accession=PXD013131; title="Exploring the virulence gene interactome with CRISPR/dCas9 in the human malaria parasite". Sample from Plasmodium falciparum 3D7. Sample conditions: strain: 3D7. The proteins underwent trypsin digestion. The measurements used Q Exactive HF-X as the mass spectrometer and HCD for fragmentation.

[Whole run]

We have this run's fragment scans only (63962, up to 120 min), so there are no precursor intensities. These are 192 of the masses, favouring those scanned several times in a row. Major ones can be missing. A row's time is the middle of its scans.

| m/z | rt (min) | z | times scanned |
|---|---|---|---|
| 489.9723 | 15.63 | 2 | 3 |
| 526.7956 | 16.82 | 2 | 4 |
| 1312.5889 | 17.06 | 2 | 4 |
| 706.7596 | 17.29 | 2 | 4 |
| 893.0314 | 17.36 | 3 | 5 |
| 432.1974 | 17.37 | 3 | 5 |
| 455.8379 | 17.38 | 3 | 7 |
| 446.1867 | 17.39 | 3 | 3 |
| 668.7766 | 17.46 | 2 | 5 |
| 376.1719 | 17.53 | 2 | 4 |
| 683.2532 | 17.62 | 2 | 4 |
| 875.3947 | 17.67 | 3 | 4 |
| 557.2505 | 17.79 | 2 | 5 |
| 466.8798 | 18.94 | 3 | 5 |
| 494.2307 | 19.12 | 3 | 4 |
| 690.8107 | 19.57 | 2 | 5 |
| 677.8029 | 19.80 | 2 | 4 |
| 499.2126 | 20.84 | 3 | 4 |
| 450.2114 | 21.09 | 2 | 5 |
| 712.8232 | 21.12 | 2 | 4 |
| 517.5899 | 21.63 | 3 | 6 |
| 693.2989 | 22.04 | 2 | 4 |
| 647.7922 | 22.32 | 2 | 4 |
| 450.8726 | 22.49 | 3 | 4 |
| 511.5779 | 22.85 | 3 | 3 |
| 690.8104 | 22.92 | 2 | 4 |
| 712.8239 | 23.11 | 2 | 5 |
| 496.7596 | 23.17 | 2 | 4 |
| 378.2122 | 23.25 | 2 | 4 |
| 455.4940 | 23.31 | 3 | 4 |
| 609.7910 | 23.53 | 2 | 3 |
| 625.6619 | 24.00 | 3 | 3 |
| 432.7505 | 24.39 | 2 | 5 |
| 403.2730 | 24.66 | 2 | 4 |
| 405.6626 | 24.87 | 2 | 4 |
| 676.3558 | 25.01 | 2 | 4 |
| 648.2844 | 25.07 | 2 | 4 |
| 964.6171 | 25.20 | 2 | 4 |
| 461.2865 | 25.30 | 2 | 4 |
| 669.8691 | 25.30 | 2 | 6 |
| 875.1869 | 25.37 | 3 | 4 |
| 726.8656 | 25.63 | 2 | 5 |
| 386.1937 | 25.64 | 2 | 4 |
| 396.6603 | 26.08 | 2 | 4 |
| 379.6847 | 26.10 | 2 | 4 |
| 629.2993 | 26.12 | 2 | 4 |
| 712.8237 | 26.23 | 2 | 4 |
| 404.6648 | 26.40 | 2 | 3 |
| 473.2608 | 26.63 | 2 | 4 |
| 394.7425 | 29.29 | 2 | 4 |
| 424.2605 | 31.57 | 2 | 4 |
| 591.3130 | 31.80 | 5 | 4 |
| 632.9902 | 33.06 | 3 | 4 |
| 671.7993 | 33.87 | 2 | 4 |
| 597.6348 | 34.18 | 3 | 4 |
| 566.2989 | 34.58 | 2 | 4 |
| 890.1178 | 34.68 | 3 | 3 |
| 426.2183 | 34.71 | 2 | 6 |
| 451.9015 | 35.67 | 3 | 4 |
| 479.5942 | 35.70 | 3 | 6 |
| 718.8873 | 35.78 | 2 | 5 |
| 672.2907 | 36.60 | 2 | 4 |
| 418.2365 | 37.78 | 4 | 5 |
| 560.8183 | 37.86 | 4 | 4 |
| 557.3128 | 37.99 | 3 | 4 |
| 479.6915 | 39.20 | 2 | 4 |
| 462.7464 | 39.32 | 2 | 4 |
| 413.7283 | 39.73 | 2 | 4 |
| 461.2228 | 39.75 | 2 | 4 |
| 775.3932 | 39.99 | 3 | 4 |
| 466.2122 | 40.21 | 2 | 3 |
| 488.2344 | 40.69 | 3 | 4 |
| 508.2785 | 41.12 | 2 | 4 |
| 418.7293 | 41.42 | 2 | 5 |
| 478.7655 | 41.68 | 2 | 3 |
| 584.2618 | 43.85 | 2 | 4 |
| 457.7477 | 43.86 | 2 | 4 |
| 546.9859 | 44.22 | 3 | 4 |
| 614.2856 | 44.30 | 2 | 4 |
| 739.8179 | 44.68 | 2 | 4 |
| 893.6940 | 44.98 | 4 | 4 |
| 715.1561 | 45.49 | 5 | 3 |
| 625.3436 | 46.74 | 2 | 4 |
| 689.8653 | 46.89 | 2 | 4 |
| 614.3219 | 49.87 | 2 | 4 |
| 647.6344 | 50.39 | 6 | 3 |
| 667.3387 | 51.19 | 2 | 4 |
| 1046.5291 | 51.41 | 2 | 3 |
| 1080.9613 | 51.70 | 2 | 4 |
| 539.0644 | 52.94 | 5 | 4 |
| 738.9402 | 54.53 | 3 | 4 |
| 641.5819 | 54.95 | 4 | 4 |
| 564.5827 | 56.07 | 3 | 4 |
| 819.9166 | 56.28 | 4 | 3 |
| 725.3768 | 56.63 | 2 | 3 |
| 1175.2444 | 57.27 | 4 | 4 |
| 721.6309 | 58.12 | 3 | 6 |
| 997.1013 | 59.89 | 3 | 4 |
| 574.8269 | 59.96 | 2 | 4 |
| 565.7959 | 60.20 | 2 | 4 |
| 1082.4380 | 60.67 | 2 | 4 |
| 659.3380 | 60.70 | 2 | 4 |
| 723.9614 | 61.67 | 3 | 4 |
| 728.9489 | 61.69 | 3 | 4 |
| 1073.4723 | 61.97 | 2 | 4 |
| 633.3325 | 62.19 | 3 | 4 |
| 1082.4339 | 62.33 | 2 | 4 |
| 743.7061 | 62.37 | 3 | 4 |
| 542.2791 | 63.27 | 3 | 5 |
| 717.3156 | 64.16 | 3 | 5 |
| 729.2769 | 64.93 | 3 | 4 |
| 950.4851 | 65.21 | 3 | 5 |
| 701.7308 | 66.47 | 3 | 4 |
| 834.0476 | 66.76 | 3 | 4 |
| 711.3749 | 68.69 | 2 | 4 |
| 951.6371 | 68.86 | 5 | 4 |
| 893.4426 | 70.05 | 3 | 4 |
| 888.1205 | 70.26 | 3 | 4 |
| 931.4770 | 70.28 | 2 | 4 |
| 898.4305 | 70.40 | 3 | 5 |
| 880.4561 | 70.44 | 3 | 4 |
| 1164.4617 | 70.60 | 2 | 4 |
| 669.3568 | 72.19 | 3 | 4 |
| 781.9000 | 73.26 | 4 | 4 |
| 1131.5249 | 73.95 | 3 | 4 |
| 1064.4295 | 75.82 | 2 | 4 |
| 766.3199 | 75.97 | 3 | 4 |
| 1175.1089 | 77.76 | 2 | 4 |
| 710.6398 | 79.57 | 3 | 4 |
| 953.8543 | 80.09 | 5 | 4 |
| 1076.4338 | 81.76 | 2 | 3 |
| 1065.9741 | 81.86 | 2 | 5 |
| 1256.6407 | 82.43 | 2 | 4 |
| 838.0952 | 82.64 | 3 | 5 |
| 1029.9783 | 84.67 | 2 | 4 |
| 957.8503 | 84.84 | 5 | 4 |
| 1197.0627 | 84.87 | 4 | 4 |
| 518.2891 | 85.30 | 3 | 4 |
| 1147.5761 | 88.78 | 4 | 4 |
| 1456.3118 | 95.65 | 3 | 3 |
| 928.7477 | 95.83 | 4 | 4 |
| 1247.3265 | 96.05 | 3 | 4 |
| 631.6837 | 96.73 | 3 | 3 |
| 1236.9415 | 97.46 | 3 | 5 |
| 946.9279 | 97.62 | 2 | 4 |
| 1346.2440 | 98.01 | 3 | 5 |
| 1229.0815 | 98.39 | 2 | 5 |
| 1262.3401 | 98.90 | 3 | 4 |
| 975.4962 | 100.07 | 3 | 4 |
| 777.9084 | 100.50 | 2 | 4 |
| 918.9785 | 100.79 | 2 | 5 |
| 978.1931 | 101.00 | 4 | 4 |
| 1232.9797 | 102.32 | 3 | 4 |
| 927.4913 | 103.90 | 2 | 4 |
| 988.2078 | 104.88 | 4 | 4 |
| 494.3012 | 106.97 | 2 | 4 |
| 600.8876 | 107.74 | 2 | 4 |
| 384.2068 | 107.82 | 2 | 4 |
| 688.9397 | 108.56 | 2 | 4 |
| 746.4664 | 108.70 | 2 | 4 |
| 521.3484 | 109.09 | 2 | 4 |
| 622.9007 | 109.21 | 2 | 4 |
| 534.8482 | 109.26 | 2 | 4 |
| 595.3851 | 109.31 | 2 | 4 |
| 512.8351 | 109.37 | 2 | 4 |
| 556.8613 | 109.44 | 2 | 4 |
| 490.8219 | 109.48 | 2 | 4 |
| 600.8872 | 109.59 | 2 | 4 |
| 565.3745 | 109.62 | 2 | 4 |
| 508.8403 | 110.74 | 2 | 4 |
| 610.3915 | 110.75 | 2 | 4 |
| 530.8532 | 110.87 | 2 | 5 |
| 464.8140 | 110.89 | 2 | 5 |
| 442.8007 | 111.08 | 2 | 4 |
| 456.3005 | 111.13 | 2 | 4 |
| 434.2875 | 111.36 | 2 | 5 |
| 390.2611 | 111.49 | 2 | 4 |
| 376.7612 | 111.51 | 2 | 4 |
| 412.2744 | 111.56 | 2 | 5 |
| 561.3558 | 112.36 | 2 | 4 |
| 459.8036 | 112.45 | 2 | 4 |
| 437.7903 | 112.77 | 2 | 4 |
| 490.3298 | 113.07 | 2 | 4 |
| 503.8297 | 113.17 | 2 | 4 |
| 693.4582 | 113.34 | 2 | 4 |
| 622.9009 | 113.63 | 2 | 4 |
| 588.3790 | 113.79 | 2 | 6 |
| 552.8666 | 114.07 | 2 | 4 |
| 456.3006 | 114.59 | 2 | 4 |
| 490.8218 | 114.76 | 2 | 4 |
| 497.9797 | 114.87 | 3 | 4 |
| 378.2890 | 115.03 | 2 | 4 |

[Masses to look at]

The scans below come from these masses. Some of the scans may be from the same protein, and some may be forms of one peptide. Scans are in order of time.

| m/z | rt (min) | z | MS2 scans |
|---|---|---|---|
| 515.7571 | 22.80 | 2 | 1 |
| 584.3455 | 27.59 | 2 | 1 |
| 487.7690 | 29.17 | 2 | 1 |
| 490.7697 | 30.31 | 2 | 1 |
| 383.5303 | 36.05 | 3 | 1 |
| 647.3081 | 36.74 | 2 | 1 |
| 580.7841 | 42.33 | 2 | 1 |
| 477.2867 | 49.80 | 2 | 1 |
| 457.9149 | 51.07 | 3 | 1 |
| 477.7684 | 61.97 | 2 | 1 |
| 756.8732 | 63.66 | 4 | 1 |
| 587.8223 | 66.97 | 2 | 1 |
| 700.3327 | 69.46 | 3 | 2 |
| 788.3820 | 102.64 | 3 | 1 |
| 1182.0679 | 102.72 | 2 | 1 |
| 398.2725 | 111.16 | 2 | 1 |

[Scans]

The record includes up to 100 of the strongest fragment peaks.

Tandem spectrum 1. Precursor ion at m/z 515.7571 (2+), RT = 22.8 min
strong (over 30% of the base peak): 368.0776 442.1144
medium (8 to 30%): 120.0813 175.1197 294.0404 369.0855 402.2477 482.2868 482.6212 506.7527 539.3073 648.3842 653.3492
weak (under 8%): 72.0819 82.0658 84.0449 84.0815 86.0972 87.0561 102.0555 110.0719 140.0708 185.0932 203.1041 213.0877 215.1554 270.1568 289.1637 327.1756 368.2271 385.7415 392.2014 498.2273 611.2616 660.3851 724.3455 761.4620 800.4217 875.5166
Proposed sequence: ETFNHLNR [very high]
Peak labels:
84.0449 imm E-H2O
86.0972 imm L/I
87.0561 imm N
102.0555 a1
110.0719 imm H
120.0813 imm F
175.1197 y1
203.1041 a2
213.0877 b2-H2O
270.1568 y4(2+)
289.1637 y2
327.1756 y5(2+)
392.2014 y6-NH3(2+)
402.2477 y3
506.7527 p-H2O(2+)
539.3073 y4
611.2616 b5-H2O
653.3492 y5
724.3455 b6-H2O
800.4217 y6

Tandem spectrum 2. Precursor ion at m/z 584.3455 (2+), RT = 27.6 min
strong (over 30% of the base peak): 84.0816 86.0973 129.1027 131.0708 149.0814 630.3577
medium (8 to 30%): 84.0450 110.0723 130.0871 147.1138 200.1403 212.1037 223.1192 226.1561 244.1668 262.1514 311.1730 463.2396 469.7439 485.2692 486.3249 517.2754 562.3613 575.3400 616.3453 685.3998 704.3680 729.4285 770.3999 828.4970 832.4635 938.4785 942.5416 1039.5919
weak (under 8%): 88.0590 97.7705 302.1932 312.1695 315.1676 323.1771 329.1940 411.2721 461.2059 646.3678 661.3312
Proposed sequence: KPNVIVSTPGR [very high]
Peak labels:
84.0816 imm K-NH3
86.0973 imm L/I
226.1561 b2
311.1730 internal-PNV
312.1695 y3-NH3
329.1940 y3
517.2754 y5
575.3400 p-H2O(2+)
616.3453 y6
729.4285 y7
828.4970 y8
942.5416 y9
1039.5919 y10

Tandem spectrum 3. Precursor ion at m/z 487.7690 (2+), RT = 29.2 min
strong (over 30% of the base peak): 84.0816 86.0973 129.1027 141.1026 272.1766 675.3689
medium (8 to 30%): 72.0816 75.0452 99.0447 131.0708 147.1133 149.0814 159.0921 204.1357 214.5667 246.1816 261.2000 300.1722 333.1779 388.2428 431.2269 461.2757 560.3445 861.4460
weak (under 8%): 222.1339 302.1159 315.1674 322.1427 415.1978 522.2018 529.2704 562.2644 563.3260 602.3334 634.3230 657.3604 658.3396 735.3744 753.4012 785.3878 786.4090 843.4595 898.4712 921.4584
Proposed sequence: LWDVKEGK [very high]
Peak labels:
72.0816 imm V
84.0816 imm K-NH3
86.0973 imm L/I
129.1027 y1-H2O
147.1133 y1
159.0921 imm W
204.1357 y2
222.1339 y4-H2O(2+)
272.1766 a2
300.1722 b2
302.1159 internal-WD
315.1674 y3-H2O
333.1779 y3
415.1978 b3
431.2269 y7(2+)
461.2757 y4
560.3445 y5
657.3604 y6-H2O
658.3396 y6-NH3
675.3689 y6
753.4012 b6-H2O
861.4460 y7

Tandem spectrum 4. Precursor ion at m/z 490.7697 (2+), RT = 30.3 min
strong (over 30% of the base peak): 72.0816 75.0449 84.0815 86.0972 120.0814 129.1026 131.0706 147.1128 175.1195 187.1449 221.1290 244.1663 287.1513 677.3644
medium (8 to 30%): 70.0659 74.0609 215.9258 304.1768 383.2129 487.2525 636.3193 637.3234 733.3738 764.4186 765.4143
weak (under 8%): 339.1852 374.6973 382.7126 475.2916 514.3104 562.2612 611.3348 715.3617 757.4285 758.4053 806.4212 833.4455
Proposed sequence: FRPLYER [high]
Peak labels:
70.0659 imm P
86.0972 imm L/I
120.0814 imm F
175.1195 y1
287.1513 b2-NH3
304.1768 b2
339.1852 y5(2+)
514.3104 b4
806.4212 b6

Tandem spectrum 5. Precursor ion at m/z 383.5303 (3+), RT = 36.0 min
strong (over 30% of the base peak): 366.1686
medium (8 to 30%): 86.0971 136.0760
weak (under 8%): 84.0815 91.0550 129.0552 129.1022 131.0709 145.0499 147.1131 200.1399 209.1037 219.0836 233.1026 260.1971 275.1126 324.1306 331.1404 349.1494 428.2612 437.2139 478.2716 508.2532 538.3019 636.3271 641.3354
Proposed sequence: AHDIAYSMIK [very high]
Peak labels:
84.0815 imm K-NH3
86.0971 imm L/I
129.1022 y1-H2O
136.0760 imm Y
147.1131 y1
209.1037 b2
260.1971 y2
324.1306 b3
437.2139 b4
478.2716 y4
508.2532 b5
641.3354 y5

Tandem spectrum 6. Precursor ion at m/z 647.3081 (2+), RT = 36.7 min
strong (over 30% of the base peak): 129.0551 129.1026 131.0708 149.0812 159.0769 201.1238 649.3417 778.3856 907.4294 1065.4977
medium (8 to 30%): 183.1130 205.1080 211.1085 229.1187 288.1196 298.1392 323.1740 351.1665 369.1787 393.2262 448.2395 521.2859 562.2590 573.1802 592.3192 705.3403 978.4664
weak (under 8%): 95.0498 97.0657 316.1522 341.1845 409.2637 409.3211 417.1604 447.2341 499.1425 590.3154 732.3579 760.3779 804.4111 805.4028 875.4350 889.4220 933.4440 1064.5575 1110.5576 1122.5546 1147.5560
Proposed sequence: EVSAEEGAQFAR [very high]
Peak labels:
159.0769 internal-SA
201.1238 a2
211.1085 b2-H2O
229.1187 b2
288.1196 internal-SAE
298.1392 b3-H2O
316.1522 b3
369.1787 b4-H2O
393.2262 y3
417.1604 internal-SAEE
521.2859 y4
592.3192 y5
649.3417 y6
760.3779 y7-H2O
778.3856 y7
889.4220 y8-H2O
907.4294 y8
978.4664 y9
1065.4977 y10

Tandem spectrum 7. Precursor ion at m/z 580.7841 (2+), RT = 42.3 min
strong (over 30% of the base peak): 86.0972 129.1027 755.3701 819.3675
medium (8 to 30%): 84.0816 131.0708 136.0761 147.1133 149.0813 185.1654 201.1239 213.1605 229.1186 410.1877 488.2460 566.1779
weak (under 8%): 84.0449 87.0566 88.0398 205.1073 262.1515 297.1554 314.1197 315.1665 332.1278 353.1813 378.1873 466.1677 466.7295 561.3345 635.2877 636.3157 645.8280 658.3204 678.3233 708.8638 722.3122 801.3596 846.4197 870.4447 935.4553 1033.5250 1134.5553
Proposed sequence: LDIPSM(ox)PESR [very high]
Peak labels:
84.0449 imm E-H2O
86.0972 imm L/I
88.0398 imm D
201.1239 a2
229.1186 b2
262.1515 y2
314.1197 internal-PSM(ox)-H2O
332.1278 internal-PSM(ox)
378.1873 y7-CH4SO(2+)
410.1877 y7(2+)
466.7295 y8(2+)
488.2460 y4
635.2877 y5
658.3204 y6-CH4SO
722.3122 y6
755.3701 y7-CH4SO
801.3596 y7-H2O
819.3675 y7

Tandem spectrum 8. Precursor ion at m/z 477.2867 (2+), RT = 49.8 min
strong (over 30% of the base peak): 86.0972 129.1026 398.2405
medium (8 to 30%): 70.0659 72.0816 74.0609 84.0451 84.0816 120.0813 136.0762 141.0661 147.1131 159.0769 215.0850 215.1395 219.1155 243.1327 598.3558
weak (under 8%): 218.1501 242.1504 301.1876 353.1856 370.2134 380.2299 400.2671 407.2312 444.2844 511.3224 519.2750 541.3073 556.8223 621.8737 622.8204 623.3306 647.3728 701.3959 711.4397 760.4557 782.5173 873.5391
Proposed sequence: EIISLPPGK [very high]
Peak labels:
70.0659 imm P
84.0451 imm E-H2O
84.0816 imm K-NH3
86.0972 imm L/I
129.1026 y1-H2O
147.1131 y1
215.1395 a2
243.1327 b2
301.1876 y3
380.2299 y4-H2O
398.2405 y4
511.3224 y5
598.3558 y6
711.4397 y7

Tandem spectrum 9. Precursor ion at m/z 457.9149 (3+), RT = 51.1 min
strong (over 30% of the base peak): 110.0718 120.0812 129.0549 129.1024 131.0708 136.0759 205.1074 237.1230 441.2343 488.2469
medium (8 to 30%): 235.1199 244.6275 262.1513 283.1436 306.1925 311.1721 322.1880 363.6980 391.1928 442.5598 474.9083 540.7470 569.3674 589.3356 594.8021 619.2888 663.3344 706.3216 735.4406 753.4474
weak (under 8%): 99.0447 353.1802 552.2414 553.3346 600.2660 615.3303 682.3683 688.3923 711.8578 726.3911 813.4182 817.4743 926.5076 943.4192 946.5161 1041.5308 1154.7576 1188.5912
Proposed sequence: VKLDIPSMPESR [very high]
Peak labels:
244.6275 y4(2+)
262.1513 y2
391.1928 y3
488.2469 y4
569.3674 b5
619.2888 y5
706.3216 y6
735.4406 b7-H2O
753.4474 b7

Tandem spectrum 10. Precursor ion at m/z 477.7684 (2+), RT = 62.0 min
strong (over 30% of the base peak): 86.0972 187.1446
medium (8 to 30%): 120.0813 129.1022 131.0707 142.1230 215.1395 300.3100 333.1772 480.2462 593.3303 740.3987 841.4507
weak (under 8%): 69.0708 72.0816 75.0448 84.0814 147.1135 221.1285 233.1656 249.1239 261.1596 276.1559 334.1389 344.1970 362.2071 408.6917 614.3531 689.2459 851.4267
Proposed sequence: ITFIFGEK [very high]
Peak labels:
84.0814 imm K-NH3
86.0972 imm L/I
120.0813 imm F
129.1022 y1-H2O
147.1135 y1
187.1446 a2
215.1395 b2
221.1285 internal-TF-CO
233.1656 internal-FI-CO
249.1239 internal-TF
261.1596 internal-FI
276.1559 y2
333.1772 y3
334.1389 internal-FGE
344.1970 b3-H2O
362.2071 b3
480.2462 y4
593.3303 y5
740.3987 y6
841.4507 y7

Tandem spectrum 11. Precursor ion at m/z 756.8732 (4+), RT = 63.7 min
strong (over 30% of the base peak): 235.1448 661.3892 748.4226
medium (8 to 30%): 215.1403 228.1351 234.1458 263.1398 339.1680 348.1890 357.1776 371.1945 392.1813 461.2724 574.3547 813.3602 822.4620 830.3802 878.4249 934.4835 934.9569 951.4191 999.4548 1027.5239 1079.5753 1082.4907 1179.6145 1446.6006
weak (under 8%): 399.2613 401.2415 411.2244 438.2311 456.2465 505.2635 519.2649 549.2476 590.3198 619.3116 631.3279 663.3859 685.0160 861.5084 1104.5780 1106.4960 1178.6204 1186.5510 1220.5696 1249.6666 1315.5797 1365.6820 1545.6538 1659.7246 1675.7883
Proposed sequence: YVELNVMDEKKPETEDENISSLINSK [very high]
Peak labels:
228.1351 internal-LN
234.1458 y2
235.1448 a2
263.1398 b2
339.1680 internal-ELN-H2O
348.1890 y3
357.1776 internal-ELN
392.1813 b3
401.2415 internal-ISSL
456.2465 internal-VELN
461.2724 y4
505.2635 b4
574.3547 y5
619.3116 b5
661.3892 y6
748.4226 y7
861.5084 y8
878.4249 y23(3+)
1082.4907 b18(2+)
1104.5780 y10
1675.7883 y15

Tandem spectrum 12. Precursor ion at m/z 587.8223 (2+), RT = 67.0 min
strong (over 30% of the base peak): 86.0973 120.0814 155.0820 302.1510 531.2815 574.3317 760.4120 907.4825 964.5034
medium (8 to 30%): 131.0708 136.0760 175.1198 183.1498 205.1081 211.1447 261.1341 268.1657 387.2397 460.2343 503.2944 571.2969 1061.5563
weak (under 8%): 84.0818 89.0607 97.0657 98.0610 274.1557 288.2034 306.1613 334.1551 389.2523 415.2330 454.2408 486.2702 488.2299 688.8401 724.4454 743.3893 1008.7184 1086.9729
Proposed sequence: IPGFWANTLR [very high]
Peak labels:
86.0973 imm L/I
120.0814 imm F
155.0820 internal-PG
175.1198 y1
183.1498 a2
211.1447 b2
268.1657 b3
288.2034 y2
302.1510 internal-PGF
306.1613 internal-FW-CO
334.1551 internal-FW
387.2397 a4
389.2523 y3
415.2330 b4
454.2408 y7(2+)
486.2702 y4-NH3
488.2299 internal-PGFW
503.2944 y4
531.2815 y9(2+)
574.3317 y5
743.3893 y6-NH3
760.4120 y6
907.4825 y7
964.5034 y8
1061.5563 y9

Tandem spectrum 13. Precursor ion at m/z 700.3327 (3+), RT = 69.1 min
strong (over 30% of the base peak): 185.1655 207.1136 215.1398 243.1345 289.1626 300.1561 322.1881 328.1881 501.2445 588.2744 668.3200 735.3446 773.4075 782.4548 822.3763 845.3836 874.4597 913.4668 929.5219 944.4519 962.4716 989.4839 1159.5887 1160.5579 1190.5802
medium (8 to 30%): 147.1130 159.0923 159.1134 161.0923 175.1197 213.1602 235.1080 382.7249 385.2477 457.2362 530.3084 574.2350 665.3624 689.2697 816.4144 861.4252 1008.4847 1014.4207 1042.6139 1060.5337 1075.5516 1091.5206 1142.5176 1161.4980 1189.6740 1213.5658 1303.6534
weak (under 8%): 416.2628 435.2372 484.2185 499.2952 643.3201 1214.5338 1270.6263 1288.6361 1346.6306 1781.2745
Proposed sequence: SFIGHTSDVFSVSFSPDNR [very high]
Peak labels:
175.1197 y1
207.1136 a2
235.1080 b2
289.1626 y2
484.2185 y4-NH3
501.2445 y4
588.2744 y5
643.3201 b6
735.3446 y6
822.3763 y7
845.3836 b8
944.4519 b9
1008.4847 y9
1091.5206 b10
1346.6306 b13-H2O

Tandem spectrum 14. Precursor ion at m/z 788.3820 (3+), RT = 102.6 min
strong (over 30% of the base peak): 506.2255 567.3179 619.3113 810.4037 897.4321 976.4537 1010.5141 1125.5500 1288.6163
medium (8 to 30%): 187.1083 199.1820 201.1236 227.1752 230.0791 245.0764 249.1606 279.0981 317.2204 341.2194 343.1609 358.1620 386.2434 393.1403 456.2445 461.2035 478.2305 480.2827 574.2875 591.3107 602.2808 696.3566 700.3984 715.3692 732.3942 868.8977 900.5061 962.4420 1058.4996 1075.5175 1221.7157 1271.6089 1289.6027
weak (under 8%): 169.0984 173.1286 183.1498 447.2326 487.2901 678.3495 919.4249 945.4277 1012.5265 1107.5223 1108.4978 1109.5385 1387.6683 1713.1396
Proposed sequence: IYDNILEDVYDLSNESYGIK [very high]
Peak labels:
173.1286 internal-LS-CO
199.1820 internal-IL-CO
201.1236 internal-LS
227.1752 internal-IL
230.0791 internal-DN
245.0764 internal-ED
249.1606 a2
279.0981 internal-YD
317.2204 y3
341.2194 internal-NIL
343.1609 internal-DNI
358.1620 internal-LED
393.1403 internal-YDN
456.2445 internal-DNIL
478.2305 a4
480.2827 y4
506.2255 b4
567.3179 y5
591.3107 a5
602.2808 b5-NH3
619.3113 b5
678.3495 y6-H2O
696.3566 y6
715.3692 b6-NH3
732.3942 b6
810.4037 y7
897.4321 y8
976.4537 b8
1010.5141 y9
1058.4996 b9-NH3
1075.5175 b9
1107.5223 y10-H2O
1108.4978 y10-NH3
1125.5500 y10
1288.6163 y11
1387.6683 y12

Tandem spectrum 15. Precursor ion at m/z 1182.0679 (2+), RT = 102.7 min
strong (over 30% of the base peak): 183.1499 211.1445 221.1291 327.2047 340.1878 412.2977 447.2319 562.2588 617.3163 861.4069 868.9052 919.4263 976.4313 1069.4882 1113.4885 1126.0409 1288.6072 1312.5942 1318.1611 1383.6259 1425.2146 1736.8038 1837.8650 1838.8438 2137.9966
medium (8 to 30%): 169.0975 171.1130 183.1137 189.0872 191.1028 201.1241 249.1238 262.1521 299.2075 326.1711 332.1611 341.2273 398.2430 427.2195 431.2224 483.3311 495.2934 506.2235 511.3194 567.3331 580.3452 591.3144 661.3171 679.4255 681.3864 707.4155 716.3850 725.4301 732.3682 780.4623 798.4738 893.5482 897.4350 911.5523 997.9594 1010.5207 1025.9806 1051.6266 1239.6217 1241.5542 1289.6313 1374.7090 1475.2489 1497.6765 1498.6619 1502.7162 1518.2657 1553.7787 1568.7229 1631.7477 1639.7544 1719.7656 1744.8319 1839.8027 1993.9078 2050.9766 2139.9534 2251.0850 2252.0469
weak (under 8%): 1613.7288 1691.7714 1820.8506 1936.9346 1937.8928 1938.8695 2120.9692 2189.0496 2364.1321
The same neutral mass as scan 14, at another charge and at about the same time. Shared peaks include that scan's b4, y8, y9 and y11.
Proposed sequence: IYDNILEDVYDLSNESYGIK [high]
Peak labels:
299.2075 y3-H2O
506.2235 b4
897.4350 y8
1010.5207 y9
1288.6072 y11
1502.7162 y13
1613.7288 y14-H2O
1631.7477 y14
1744.8319 y15

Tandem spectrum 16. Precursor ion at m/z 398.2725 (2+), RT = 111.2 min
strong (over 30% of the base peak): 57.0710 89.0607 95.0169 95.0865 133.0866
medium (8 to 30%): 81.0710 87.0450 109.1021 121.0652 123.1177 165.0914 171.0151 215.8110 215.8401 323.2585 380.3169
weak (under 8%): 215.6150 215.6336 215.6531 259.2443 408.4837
Proposed sequence: unknown

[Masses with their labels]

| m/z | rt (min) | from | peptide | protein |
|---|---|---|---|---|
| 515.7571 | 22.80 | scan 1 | ETFNHLNR | Ras-related protein Rab-2 (Q8I5A9) |
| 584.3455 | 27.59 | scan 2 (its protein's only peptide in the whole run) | KPNVIVSTPGR | ATP-dependent RNA helicase DDX47, putative (O96264) (rests on one peptide) |
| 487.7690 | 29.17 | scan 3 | LWDVKEGK | Receptor for activated c kinase (Q8IBA0) |
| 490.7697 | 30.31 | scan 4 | FRPLYER | Inner membrane complex protein (Q8I3N7) |
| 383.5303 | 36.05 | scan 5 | AHDIAYSMIK | Replication factor C subunit 4, putative (Q8I512) |
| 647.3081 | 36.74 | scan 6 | EVSAEEGAQFAR | Ras-related protein Rab-2 (Q8I5A9) |
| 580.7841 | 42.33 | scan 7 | LDIPSM(ox)PESR | Ras-related protein Rab-2 (Q8I5A9) |
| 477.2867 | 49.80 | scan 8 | EIISLPPGK | Replication factor C subunit 4, putative (Q8I512) |
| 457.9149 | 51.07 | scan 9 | VKLDIPSMPESR | Ras-related protein Rab-2 (Q8I5A9) |
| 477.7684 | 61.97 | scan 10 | ITFIFGEK | Nucleosome assembly protein (Q8I2W3) |
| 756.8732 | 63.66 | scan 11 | YVELNVMDEKKPETEDENISSLINSK | Inner membrane complex protein (Q8I3N7) |
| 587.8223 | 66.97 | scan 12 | IPGFWANTLR | Nucleosome assembly protein (Q8I2W3) |
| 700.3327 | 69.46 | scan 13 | SFIGHTSDVFSVSFSPDNR | Receptor for activated c kinase (Q8IBA0) |
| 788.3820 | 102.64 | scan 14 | IYDNILEDVYDLSNESYGIK | Ras-related protein Rab-2 (Q8I5A9) |
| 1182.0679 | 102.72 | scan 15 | IYDNILEDVYDLSNESYGIK | Ras-related protein Rab-2 (Q8I5A9) |
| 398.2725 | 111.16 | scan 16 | no label | - |

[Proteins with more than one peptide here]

- Scans 1, 6, 7, 9, 14 and 15: 5 peptides of Ras-related protein Rab-2 (PF3D7_1231100, Q8I5A9). These scans cover residues 93-100, 128-139, 167-186 and 196-207 of its 213 residues.
- Scans 3 and 13: 2 peptides of Receptor for activated c kinase (PF3D7_0826700, Q8IBA0). These scans cover residues 109-127 and 227-234 of its 323 residues.
- Scans 4 and 11: 2 peptides of Inner membrane complex protein (PF3D7_0522600, Q8I3N7). These scans cover residues 195-220 and 413-419 of its 483 residues.
- Scans 5 and 8: 2 peptides of Replication factor C subunit 4, putative (PF3D7_1241700, Q8I512). These scans cover residues 106-114 and 258-267 of its 336 residues.
- Scans 10 and 12: 2 peptides of Nucleosome assembly protein (PF3D7_0919000, Q8I2W3). These scans cover residues 76-85 and 121-128 of its 269 residues.